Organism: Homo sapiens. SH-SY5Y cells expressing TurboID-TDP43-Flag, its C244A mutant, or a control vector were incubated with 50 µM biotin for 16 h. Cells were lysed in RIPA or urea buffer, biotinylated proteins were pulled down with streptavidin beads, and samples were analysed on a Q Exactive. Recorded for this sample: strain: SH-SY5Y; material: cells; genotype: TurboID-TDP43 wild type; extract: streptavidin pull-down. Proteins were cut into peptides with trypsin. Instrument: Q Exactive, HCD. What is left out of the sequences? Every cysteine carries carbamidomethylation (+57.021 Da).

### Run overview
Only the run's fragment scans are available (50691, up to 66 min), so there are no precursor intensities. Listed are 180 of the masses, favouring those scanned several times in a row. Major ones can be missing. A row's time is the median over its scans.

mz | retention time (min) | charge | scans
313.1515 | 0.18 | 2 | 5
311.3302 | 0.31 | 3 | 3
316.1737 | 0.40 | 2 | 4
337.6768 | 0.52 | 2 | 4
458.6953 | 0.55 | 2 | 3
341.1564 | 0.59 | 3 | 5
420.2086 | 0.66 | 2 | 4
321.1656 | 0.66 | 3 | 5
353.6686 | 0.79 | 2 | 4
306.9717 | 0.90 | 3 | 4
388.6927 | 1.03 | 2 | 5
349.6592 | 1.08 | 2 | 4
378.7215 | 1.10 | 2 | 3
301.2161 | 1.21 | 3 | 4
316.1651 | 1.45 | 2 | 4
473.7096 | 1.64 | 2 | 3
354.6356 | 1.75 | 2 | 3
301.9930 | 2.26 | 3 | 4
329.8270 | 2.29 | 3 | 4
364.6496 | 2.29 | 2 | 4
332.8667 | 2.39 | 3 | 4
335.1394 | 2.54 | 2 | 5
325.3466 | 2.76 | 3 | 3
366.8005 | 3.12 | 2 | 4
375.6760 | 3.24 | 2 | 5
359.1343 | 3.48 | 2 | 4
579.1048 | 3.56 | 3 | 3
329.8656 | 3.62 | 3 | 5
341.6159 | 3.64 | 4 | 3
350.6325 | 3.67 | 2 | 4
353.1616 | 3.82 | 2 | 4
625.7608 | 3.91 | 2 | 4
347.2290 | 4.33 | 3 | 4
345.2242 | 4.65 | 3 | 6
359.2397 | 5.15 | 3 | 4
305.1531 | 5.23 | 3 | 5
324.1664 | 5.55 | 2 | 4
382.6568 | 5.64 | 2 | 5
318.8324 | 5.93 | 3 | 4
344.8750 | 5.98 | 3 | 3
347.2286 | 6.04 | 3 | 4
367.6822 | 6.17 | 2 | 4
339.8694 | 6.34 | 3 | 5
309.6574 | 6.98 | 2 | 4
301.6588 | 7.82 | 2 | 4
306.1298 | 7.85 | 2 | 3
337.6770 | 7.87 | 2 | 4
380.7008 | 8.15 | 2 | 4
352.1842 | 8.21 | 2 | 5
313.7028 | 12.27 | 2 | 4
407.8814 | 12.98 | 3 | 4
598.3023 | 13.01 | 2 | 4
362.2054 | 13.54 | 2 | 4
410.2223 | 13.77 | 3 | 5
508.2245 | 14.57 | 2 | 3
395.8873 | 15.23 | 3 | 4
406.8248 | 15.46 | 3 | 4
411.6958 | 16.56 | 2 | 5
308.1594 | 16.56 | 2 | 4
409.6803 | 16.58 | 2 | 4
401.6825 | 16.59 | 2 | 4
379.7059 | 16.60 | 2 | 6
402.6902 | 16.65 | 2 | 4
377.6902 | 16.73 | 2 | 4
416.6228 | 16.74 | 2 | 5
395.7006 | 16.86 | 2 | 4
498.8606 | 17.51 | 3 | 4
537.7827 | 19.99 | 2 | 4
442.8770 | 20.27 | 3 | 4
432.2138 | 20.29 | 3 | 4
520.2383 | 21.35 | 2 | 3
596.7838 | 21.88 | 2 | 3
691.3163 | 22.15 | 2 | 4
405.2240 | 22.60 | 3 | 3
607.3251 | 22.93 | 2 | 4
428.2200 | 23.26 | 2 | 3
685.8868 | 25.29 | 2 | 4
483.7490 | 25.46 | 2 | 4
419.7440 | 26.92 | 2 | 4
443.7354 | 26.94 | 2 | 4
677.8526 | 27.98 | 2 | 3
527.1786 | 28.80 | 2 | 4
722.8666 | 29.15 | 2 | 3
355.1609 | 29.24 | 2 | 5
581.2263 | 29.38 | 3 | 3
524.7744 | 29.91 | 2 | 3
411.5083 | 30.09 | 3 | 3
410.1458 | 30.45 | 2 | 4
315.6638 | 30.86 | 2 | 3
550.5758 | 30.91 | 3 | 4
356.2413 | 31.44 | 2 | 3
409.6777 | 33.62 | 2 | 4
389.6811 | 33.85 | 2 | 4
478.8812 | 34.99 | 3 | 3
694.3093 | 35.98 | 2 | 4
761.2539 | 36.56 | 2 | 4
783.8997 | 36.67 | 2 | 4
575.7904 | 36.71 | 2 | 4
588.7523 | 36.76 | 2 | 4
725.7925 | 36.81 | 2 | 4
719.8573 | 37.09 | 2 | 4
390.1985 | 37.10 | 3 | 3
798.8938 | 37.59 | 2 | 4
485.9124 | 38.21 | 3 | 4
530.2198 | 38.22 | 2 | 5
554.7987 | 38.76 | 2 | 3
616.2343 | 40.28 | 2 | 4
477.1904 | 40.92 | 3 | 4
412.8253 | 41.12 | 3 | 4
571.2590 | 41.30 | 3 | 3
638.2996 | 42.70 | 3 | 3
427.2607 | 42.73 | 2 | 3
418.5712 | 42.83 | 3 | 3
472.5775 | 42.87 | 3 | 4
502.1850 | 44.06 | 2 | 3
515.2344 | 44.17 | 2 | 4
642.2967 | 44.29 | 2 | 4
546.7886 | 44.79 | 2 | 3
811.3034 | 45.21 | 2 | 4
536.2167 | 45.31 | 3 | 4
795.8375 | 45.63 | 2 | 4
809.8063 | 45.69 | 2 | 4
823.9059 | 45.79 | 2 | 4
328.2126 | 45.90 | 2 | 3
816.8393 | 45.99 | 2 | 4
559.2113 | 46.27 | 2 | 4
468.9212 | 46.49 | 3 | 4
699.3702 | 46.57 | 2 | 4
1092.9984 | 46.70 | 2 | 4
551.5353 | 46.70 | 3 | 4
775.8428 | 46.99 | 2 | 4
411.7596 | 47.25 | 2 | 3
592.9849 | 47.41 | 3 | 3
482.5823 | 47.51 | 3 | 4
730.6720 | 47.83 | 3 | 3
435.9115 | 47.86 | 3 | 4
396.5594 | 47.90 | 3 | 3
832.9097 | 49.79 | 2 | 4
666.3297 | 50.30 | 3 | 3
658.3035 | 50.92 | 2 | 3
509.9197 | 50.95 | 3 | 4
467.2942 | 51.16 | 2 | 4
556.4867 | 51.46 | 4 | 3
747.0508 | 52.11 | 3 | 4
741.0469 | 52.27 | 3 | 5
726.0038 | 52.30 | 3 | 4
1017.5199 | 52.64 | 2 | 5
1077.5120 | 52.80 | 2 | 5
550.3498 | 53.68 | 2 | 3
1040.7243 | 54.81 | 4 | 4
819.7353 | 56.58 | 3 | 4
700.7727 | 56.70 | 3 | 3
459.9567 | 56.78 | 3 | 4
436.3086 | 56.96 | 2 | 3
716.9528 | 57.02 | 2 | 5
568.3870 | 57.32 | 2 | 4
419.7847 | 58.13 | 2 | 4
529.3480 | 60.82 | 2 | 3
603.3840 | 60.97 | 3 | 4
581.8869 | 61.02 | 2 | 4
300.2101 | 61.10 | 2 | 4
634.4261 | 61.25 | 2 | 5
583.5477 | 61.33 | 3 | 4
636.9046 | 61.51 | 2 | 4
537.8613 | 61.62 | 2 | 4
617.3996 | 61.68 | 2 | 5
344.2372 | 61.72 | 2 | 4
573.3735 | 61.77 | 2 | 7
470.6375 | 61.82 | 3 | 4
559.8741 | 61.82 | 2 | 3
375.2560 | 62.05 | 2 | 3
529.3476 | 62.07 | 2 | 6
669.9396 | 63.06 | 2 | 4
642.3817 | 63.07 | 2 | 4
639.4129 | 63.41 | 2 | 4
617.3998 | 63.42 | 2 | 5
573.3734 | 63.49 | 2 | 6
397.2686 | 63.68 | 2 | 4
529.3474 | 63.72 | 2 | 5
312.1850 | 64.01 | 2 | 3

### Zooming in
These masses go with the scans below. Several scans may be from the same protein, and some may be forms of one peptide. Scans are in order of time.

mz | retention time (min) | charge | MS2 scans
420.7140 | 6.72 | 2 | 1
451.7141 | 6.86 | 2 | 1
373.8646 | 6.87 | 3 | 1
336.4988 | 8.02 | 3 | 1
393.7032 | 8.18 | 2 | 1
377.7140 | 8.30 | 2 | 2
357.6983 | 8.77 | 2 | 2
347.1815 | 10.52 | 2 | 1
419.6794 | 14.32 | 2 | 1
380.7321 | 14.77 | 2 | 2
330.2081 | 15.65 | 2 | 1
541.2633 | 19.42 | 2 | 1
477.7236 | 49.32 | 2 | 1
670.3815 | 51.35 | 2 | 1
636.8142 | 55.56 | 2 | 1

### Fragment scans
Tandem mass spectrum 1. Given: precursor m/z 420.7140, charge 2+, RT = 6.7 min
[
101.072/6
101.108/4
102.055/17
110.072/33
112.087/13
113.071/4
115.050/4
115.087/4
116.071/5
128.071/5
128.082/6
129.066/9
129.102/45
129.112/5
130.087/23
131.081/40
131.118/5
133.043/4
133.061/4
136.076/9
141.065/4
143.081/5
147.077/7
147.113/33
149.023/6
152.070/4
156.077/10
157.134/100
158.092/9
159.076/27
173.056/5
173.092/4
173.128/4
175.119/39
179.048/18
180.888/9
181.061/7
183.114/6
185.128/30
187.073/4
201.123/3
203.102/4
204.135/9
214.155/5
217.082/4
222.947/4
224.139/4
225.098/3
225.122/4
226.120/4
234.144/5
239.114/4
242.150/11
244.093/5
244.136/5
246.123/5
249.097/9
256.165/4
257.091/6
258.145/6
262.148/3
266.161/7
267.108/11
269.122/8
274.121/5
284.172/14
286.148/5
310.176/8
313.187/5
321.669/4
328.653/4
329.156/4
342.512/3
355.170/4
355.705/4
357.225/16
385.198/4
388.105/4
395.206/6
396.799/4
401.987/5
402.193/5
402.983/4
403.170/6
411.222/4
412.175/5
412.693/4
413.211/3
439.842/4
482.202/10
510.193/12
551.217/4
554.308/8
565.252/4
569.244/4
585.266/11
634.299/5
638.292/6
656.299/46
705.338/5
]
Explained peaks: [(147.113, "y1"), (284.172, "y2"), (413.211, "y3"), (585.266, "y5"), (656.299, "y6"), (328.653, "y6++"), (385.198, "y7++"), (185.128, "b2"), (256.165, "b3"), (313.187, "b4"), (129.102, "y1-H2O"), (130.087, "y1-NH3"), (266.161, "y2-H2O"), (395.206, "y3-H2O"), (638.292, "y6-H2O"), (157.134, "a2"), (242.150, "int IAG"), (244.093, "int AGD"), (101.108, "imm K"), (102.055, "imm E"), (110.072, "imm H")]
Ranking:
- AIAGDEHK [0.99]

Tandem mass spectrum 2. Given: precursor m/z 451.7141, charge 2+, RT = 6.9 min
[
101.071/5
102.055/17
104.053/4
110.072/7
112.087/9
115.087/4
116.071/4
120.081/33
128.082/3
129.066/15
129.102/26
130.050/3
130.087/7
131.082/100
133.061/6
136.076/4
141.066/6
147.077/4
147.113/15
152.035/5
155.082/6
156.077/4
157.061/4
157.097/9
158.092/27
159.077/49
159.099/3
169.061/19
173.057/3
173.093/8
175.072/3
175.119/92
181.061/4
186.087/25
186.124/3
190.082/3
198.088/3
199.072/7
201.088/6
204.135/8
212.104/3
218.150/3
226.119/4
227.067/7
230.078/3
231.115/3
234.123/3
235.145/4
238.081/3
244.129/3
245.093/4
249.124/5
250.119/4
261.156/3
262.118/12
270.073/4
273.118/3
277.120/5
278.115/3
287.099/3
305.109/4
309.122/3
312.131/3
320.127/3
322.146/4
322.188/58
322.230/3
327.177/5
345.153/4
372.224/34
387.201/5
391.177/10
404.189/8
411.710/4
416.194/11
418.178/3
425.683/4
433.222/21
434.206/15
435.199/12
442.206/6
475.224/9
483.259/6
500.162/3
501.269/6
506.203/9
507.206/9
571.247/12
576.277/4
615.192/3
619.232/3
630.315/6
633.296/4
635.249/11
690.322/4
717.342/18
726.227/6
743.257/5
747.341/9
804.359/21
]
Explained peaks: [(147.113, "y1"), (204.135, "y2"), (372.224, "y4"), (501.269, "y5"), (630.315, "y6"), (717.342, "y7"), (186.087, "b2"), (273.118, "b3"), (129.102, "y1-H2O"), (130.087, "y1-NH3"), (186.124, "y2-H2O"), (483.259, "y5-H2O"), (169.061, "b2-NH3"), (158.092, "a2"), (101.071, "imm Q"), (102.055, "imm E")]
Ranking:
- GQSEEPAGK [0.99]

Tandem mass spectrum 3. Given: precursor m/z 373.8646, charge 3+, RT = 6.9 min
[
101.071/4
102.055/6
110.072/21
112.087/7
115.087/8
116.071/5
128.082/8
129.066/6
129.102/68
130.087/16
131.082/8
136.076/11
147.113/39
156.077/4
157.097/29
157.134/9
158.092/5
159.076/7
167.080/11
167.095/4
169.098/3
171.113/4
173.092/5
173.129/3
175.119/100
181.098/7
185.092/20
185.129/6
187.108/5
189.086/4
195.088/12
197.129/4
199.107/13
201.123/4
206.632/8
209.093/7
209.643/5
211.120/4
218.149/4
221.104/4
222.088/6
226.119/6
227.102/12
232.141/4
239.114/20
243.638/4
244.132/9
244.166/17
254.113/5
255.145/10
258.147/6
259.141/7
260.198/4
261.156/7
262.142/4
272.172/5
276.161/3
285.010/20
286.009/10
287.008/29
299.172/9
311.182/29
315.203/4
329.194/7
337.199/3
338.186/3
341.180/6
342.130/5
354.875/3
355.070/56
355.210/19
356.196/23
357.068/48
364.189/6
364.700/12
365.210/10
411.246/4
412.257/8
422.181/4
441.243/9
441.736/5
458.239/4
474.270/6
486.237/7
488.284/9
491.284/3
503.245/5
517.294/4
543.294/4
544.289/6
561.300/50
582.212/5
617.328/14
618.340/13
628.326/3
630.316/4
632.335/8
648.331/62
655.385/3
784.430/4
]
Explained peaks: [(147.113, "y1"), (244.166, "y2"), (315.203, "y3"), (412.257, "y4"), (206.632, "y4++"), (655.385, "y6"), (784.430, "y7"), (441.243, "y8++"), (239.114, "b2"), (129.102, "y1-H2O"), (130.087, "y1-NH3"), (221.104, "b2-H2O"), (211.120, "a2"), (102.055, "imm E"), (110.072, "imm H")]
Ranking:
- THPEDKPAPK [0.90]

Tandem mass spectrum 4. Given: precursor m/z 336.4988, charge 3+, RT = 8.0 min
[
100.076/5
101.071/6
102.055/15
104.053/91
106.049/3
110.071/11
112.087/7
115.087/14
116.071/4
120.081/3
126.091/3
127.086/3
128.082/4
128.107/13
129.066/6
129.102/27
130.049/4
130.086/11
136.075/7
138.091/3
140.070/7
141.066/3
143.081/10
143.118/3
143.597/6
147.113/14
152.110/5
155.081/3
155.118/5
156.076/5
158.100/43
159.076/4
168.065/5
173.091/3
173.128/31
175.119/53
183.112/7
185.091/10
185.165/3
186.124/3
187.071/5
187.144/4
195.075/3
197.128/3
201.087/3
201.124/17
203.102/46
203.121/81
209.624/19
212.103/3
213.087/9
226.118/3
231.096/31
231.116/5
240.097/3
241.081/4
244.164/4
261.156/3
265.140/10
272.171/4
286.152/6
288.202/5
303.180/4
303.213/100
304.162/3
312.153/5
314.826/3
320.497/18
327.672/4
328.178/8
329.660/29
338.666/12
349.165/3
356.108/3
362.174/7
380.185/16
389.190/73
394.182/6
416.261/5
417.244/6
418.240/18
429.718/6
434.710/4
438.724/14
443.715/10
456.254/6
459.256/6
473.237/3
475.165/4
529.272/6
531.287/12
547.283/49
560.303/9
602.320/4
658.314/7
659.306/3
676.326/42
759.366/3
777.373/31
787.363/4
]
Explained peaks: [(175.119, "y1"), (303.213, "y2"), (152.110, "y2++"), (418.240, "y3"), (209.624, "y3++"), (547.283, "y4"), (676.326, "y5"), (338.666, "y5++"), (143.597, "y2-NH3++"), (529.272, "y4-H2O"), (265.140, "y4-H2O++"), (658.314, "y5-H2O"), (329.660, "y5-H2O++"), (197.128, "b2-CH4SO"), (102.055, "imm E"), (104.053, "imm M"), (112.087, "imm R-NH3")]
Ranking:
- M[Oxidation]LAEEDKR [0.98]

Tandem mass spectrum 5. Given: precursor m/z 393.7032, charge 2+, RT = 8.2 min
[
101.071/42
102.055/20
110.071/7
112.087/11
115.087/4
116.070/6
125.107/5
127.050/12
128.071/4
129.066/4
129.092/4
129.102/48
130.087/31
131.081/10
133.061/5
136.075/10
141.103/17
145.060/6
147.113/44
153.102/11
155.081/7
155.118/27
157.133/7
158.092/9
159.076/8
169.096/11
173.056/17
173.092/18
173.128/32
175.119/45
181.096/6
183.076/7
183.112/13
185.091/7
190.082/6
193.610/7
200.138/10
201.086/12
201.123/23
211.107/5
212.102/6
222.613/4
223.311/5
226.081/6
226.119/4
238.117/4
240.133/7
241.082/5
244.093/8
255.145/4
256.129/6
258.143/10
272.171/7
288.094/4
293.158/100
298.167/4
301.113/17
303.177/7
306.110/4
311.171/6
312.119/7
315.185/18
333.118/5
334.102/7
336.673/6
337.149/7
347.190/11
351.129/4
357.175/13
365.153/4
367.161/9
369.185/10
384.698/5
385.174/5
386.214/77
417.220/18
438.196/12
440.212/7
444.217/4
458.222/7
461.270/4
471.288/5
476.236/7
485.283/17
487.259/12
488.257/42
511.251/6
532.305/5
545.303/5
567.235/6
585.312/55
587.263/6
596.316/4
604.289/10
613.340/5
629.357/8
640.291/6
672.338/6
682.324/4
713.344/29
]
Explained peaks: [(175.119, "y1"), (386.214, "y3"), (485.283, "y4"), (613.340, "y5"), (173.056, "b2"), (301.113, "b3"), (158.092, "y1-NH3"), (369.185, "y3-NH3"), (596.316, "y5-NH3"), (145.060, "a2"), (101.071, "imm Q"), (112.087, "imm R-NH3")]
Ranking:
- GDQVPNR at M+1 [0.90]

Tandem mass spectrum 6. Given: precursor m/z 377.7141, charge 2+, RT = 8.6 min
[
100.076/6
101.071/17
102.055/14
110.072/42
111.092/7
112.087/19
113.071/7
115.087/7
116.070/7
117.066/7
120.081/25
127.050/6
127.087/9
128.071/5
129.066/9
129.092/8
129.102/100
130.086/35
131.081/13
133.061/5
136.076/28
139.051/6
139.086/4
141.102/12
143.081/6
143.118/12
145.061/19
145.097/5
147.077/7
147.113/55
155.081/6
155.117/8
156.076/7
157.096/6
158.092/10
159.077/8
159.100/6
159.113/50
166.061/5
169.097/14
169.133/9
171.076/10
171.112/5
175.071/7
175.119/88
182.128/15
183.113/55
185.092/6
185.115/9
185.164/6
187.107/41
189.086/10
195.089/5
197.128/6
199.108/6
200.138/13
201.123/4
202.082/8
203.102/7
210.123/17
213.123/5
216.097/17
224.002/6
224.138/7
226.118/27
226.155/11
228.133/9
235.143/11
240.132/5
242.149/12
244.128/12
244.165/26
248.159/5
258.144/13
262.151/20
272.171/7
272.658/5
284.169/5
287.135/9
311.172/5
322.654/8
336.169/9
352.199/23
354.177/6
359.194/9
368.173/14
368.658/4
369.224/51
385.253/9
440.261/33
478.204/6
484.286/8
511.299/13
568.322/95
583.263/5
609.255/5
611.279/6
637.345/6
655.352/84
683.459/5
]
Explained peaks: [(175.119, "y1"), (272.171, "y2"), (369.224, "y3"), (440.261, "y4"), (511.299, "y5"), (568.322, "y6"), (655.352, "y7"), (187.107, "b2"), (244.128, "b3"), (158.092, "y1-NH3"), (352.199, "y3-NH3"), (637.345, "y7-H2O"), (169.097, "b2-H2O"), (226.118, "b3-H2O"), (159.113, "a2"), (216.097, "int SGA"), (240.132, "int AAP"), (287.135, "int SGAA"), (112.087, "imm R-NH3")]
Ranking:
- VSGAAPPR [0.99]

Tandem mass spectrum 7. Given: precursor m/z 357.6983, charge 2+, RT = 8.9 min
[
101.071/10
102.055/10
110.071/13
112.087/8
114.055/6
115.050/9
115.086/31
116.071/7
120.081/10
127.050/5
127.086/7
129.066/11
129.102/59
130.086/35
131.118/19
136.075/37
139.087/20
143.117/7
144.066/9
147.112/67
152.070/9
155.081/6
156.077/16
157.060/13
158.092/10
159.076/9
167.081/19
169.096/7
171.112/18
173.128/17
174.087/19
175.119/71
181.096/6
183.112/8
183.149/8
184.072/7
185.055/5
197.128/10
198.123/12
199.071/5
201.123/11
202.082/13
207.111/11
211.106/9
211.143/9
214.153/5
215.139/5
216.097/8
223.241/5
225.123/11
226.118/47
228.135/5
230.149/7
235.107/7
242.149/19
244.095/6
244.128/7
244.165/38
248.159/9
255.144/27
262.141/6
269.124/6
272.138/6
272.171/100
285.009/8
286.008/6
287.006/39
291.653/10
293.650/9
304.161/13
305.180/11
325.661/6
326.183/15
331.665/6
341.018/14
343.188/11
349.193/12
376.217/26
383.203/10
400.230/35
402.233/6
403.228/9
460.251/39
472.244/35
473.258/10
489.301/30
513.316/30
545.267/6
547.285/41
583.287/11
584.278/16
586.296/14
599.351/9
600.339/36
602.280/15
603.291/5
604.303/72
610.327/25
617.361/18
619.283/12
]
Explained peaks: no ion series assigned
Ranking: no peptide assigned

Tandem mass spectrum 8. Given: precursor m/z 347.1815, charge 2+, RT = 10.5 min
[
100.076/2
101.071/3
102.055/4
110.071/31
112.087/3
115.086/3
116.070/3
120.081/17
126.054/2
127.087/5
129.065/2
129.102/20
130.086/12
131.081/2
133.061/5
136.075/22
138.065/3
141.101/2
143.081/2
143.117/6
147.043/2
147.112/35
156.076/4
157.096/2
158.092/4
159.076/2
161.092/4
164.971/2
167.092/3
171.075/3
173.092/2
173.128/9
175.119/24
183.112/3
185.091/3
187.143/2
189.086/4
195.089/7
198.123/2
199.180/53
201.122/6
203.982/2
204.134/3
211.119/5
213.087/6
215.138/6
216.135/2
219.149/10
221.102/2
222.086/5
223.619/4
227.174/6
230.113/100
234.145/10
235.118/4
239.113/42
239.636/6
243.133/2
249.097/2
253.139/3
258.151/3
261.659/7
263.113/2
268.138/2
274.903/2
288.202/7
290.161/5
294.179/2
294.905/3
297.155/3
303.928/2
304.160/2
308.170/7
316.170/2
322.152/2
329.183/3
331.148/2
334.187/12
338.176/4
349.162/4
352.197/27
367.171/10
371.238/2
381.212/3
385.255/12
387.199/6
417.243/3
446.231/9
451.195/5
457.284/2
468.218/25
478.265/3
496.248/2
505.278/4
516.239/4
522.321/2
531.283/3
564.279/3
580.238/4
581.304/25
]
Explained peaks: [(147.112, "y1"), (294.179, "y2"), (505.278, "y5"), (253.139, "y5++"), (189.086, "b2"), (129.102, "y1-H2O"), (130.086, "y1-NH3"), (171.075, "b2-H2O"), (161.092, "a2"), (338.176, "p-H2O++"), (120.081, "imm F")]
Ranking:
- TSPGGFK [0.70]
- something unlisted [0.30]

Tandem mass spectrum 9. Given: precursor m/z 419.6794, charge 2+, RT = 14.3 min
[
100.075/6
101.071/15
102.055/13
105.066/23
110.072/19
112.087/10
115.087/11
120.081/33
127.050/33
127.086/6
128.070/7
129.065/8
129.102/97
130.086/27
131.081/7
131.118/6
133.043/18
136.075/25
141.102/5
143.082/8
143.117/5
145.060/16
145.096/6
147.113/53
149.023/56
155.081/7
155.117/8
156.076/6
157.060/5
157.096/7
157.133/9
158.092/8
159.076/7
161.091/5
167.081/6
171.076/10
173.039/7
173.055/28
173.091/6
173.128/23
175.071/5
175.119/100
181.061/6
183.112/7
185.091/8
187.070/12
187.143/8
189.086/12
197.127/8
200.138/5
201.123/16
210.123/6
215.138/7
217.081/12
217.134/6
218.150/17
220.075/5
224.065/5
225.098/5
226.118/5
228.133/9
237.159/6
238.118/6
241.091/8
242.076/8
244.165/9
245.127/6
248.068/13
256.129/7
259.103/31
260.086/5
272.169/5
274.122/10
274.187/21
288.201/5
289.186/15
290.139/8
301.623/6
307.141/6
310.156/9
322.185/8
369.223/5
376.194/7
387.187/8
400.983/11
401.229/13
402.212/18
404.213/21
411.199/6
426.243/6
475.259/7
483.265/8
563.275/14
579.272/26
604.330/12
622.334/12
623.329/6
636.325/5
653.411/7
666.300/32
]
Explained peaks: [(175.119, "y1"), (322.185, "y2"), (579.272, "y4"), (290.139, "y4++"), (666.300, "y5"), (173.055, "b2"), (260.086, "b3"), (158.092, "y1-NH3"), (401.229, "y3-H2O"), (402.212, "y3-NH3"), (242.076, "b3-H2O"), (145.060, "a2"), (112.087, "imm R-NH3"), (120.081, "imm F"), (133.043, "imm C(cam)")]
Ranking:
- GDSCPFR [0.55]
- something unlisted [0.45]

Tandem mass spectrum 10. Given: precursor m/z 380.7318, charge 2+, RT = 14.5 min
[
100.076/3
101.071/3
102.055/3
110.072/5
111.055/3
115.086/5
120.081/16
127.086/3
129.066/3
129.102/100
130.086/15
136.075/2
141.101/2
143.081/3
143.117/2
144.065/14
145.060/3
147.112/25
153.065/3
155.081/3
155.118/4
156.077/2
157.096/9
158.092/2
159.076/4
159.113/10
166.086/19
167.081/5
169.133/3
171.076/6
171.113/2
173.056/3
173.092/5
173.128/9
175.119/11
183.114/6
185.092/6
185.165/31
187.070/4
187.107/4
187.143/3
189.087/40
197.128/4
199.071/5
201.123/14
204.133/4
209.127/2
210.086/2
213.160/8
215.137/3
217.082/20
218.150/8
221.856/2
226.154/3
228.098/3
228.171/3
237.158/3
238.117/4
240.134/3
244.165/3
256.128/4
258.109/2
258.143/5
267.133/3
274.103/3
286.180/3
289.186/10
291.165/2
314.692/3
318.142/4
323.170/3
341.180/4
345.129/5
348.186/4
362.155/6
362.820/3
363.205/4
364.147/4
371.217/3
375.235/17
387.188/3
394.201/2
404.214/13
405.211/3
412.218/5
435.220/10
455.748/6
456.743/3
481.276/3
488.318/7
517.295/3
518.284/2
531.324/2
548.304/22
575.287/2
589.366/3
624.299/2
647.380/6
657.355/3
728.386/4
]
Explained peaks: [(147.112, "y1"), (204.133, "y2"), (291.165, "y3"), (348.186, "y4"), (435.220, "y5"), (548.304, "y6"), (647.380, "y7"), (213.160, "b2"), (129.102, "y1-H2O"), (130.086, "y1-NH3"), (187.107, "y2-NH3"), (166.086, "y4-NH3++"), (185.165, "a2"), (240.134, "int LSG-H2O"), (258.143, "int LSG")]
Ranking:
- IVLSGSGK [0.99]

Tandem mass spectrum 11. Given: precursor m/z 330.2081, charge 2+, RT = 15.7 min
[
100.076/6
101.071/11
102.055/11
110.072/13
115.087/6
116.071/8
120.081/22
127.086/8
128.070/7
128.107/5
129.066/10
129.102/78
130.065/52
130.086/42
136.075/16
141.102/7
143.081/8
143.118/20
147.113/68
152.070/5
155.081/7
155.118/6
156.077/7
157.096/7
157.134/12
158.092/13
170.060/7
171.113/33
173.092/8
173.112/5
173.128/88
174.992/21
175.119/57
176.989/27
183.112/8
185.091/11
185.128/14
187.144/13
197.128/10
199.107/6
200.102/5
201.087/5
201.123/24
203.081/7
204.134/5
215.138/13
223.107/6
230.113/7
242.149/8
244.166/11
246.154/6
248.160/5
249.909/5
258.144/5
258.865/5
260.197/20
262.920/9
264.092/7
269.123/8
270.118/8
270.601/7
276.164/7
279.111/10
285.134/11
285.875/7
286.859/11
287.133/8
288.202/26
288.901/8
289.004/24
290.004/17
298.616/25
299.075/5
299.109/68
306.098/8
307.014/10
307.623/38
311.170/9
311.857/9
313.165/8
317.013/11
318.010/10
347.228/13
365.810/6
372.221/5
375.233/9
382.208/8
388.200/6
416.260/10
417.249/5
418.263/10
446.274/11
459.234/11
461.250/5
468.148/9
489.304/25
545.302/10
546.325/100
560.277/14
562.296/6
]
Explained peaks: [(147.113, "y1"), (260.197, "y2"), (347.228, "y3"), (418.263, "y4"), (489.304, "y5"), (546.325, "y6"), (171.113, "b2"), (242.149, "b3"), (129.102, "y1-H2O"), (130.086, "y1-NH3"), (201.123, "y4-NH3++"), (382.208, "b5-H2O"), (143.118, "a2"), (200.102, "int GAA"), (230.113, "int AAS"), (287.133, "int GAAS")]
Ranking:
- LGAASLK [0.99]

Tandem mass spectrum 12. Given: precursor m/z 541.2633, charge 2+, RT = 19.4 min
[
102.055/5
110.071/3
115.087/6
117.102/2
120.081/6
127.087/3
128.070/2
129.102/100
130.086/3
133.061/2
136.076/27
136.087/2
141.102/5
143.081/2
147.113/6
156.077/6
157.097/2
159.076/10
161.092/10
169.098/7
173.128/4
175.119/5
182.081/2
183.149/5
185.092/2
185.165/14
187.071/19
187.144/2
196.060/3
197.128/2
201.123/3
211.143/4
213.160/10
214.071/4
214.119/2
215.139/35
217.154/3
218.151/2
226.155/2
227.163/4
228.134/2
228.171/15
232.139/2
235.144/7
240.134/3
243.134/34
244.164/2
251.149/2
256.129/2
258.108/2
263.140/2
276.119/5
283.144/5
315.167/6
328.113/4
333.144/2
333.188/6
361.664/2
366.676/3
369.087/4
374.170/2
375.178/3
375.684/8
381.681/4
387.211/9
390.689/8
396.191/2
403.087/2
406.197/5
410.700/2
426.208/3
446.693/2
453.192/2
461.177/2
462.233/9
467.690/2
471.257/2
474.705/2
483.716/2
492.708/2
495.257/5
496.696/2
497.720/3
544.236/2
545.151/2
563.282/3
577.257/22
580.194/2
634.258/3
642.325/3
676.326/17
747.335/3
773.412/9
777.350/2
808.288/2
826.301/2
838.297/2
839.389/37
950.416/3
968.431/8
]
Explained peaks: [(175.119, "y1"), (232.139, "y2"), (333.188, "y3"), (462.233, "y4"), (577.257, "y5"), (676.326, "y6"), (839.389, "y7"), (968.431, "y8"), (243.134, "b2"), (406.197, "b3"), (950.416, "y8-H2O"), (215.139, "a2"), (102.055, "imm E"), (136.076, "imm Y")]
Ranking:
- IEYVDETGR [0.99]

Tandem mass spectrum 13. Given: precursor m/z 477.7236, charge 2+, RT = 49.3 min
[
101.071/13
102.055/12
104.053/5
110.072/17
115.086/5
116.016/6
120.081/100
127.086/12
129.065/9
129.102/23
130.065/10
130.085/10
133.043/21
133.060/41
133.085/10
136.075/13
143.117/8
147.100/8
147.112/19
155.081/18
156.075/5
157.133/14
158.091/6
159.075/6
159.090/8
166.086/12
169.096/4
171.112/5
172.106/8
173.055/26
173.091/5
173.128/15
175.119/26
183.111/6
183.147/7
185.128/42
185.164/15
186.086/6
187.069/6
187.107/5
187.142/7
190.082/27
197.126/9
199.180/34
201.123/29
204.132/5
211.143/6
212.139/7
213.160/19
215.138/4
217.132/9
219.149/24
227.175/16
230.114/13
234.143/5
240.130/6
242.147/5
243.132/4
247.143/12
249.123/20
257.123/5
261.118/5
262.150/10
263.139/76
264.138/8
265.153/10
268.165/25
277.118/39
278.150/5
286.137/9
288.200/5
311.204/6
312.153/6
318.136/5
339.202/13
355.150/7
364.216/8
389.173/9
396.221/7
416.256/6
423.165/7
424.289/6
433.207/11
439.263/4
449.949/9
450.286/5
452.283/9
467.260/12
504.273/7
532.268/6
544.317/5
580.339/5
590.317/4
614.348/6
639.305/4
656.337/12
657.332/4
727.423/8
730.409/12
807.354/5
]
Explained peaks: [(166.086, "y1"), (263.139, "y2"), (423.165, "y3"), (247.143, "b2"), (433.207, "b4"), (532.268, "b5"), (219.149, "a2"), (102.055, "imm E"), (120.081, "imm F"), (133.043, "imm C(cam)")]
Ranking:
- FVEGVCPF [0.55]
- something unlisted [0.45]

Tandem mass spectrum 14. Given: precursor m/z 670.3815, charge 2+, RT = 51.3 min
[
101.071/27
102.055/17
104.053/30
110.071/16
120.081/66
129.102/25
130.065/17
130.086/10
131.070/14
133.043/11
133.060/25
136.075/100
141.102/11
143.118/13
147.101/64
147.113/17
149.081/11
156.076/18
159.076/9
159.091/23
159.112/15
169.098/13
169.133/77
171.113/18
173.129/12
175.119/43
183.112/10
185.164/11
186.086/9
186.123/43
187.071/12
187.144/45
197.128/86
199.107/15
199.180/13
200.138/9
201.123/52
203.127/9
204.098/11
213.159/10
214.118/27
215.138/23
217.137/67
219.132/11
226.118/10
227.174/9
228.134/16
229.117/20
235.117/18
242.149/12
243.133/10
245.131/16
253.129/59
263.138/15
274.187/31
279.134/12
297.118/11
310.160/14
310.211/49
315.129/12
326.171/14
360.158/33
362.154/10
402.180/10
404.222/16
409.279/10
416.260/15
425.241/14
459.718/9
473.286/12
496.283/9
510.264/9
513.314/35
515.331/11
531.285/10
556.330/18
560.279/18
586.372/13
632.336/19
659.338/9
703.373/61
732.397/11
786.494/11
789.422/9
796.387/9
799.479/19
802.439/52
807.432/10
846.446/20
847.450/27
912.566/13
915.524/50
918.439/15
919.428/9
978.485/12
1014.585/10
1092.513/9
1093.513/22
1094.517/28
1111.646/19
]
Explained peaks: [(175.119, "y1"), (416.260, "y4"), (531.285, "y5"), (632.336, "y6"), (703.373, "y7"), (802.439, "y8"), (915.524, "y9"), (1014.585, "y10"), (1111.646, "y11"), (556.330, "y11++"), (229.117, "b2"), (326.171, "b3"), (425.241, "b4"), (201.123, "a2")]
Ranking:
- DIPVLVATDVAAR [0.99]

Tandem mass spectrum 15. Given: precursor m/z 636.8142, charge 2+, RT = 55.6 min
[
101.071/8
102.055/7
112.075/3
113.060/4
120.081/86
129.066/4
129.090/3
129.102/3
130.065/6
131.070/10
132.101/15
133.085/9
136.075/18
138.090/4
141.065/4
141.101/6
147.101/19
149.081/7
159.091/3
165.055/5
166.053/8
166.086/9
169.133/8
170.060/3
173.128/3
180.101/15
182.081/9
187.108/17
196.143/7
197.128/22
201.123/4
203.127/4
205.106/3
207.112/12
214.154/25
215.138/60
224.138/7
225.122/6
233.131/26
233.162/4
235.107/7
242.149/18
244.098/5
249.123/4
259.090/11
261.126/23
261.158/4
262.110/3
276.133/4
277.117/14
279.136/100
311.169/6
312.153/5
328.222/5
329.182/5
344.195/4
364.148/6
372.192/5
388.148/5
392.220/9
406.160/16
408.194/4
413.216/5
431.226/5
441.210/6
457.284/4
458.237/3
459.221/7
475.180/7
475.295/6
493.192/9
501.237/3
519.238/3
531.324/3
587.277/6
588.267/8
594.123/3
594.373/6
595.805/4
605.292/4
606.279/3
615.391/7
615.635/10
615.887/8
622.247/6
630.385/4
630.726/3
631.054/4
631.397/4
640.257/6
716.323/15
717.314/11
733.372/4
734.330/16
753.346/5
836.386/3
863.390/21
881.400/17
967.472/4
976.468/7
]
Explained peaks: [(132.101, "y1"), (279.136, "y2"), (392.220, "y3"), (242.149, "b2"), (329.182, "b3"), (605.292, "b5"), (734.330, "b6"), (881.400, "b7"), (215.138, "y2-CH4SO"), (261.126, "y2-H2O"), (328.222, "y3-CH4SO"), (733.372, "y6-CH4SO"), (967.472, "y8-CH4SO"), (224.138, "b2-H2O"), (225.122, "b2-NH3"), (311.169, "b3-H2O"), (312.153, "b3-NH3"), (458.237, "b4-H2O"), (459.221, "b4-NH3"), (587.277, "b5-H2O"), (588.267, "b5-NH3"), (716.323, "b6-H2O"), (863.390, "b7-H2O"), (976.468, "b8-H2O"), (101.071, "a1"), (214.154, "a2"), (173.128, "int LS-CO"), (201.123, "int LS"), (207.112, "int SF-CO"), (233.162, "int FI-CO"), (235.107, "int SF"), (249.123, "int FE-CO"), (259.090, "int EE"), (261.158, "int FI"), (277.117, "int FE"), (364.148, "int SFE"), (388.148, "int FEE-H2O"), (406.160, "int FEE"), (408.194, "int FIM[Oxidation]"), (493.192, "int SFEE"), (102.055, "imm E"), (120.081, "imm F")]
Ranking:
- QLSFEEFIM[Oxidation]L [0.99]

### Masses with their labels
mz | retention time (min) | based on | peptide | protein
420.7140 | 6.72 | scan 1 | AIAGDEHK | PPP5C
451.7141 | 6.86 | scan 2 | GQSEEPAGK | ZC3H11A (or a close relative)
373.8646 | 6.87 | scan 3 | THPEDKPAPK | XRN2
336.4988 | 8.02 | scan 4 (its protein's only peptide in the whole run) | M[Oxidation]LAEEDKR | GOLGA4 (rests on one peptide)
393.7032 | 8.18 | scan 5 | GDQVPNR at M+1 | CCAR1
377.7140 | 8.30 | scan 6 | VSGAAPPR | DDX42
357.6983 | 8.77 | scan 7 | not assigned | -
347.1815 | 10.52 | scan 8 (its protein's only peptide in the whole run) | TSPGGFK (uncertain) | PPP4R3B, if the peptide is right (rests on one peptide)
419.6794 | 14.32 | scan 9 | GDSCPFR (uncertain) | ZC3H11A (or a close relative), if the peptide is right
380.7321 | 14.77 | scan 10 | IVLSGSGK | SART1
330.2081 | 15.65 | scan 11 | LGAASLK | DHX16
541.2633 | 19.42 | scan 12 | IEYVDETGR | SART1
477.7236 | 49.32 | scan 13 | FVEGVCPF (uncertain) | MARS1, if the peptide is right
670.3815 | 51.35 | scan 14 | DIPVLVATDVAAR | DDX42
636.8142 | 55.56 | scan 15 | QLSFEEFIM[Oxidation]L | S100A9

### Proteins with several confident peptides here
- Scans 6 and 14: 2 peptides of ATP-dependent RNA helicase DDX42 (DDX42, Q86XP3). These scans cover residues 243-250 and 548-560 of its 938 residues.
- Scans 10 and 12: 2 peptides of U4/U6.U5 tri-snRNP-associated protein 1 (SART1, O43290). These scans cover residues 710-718 and 784-791 of its 800 residues.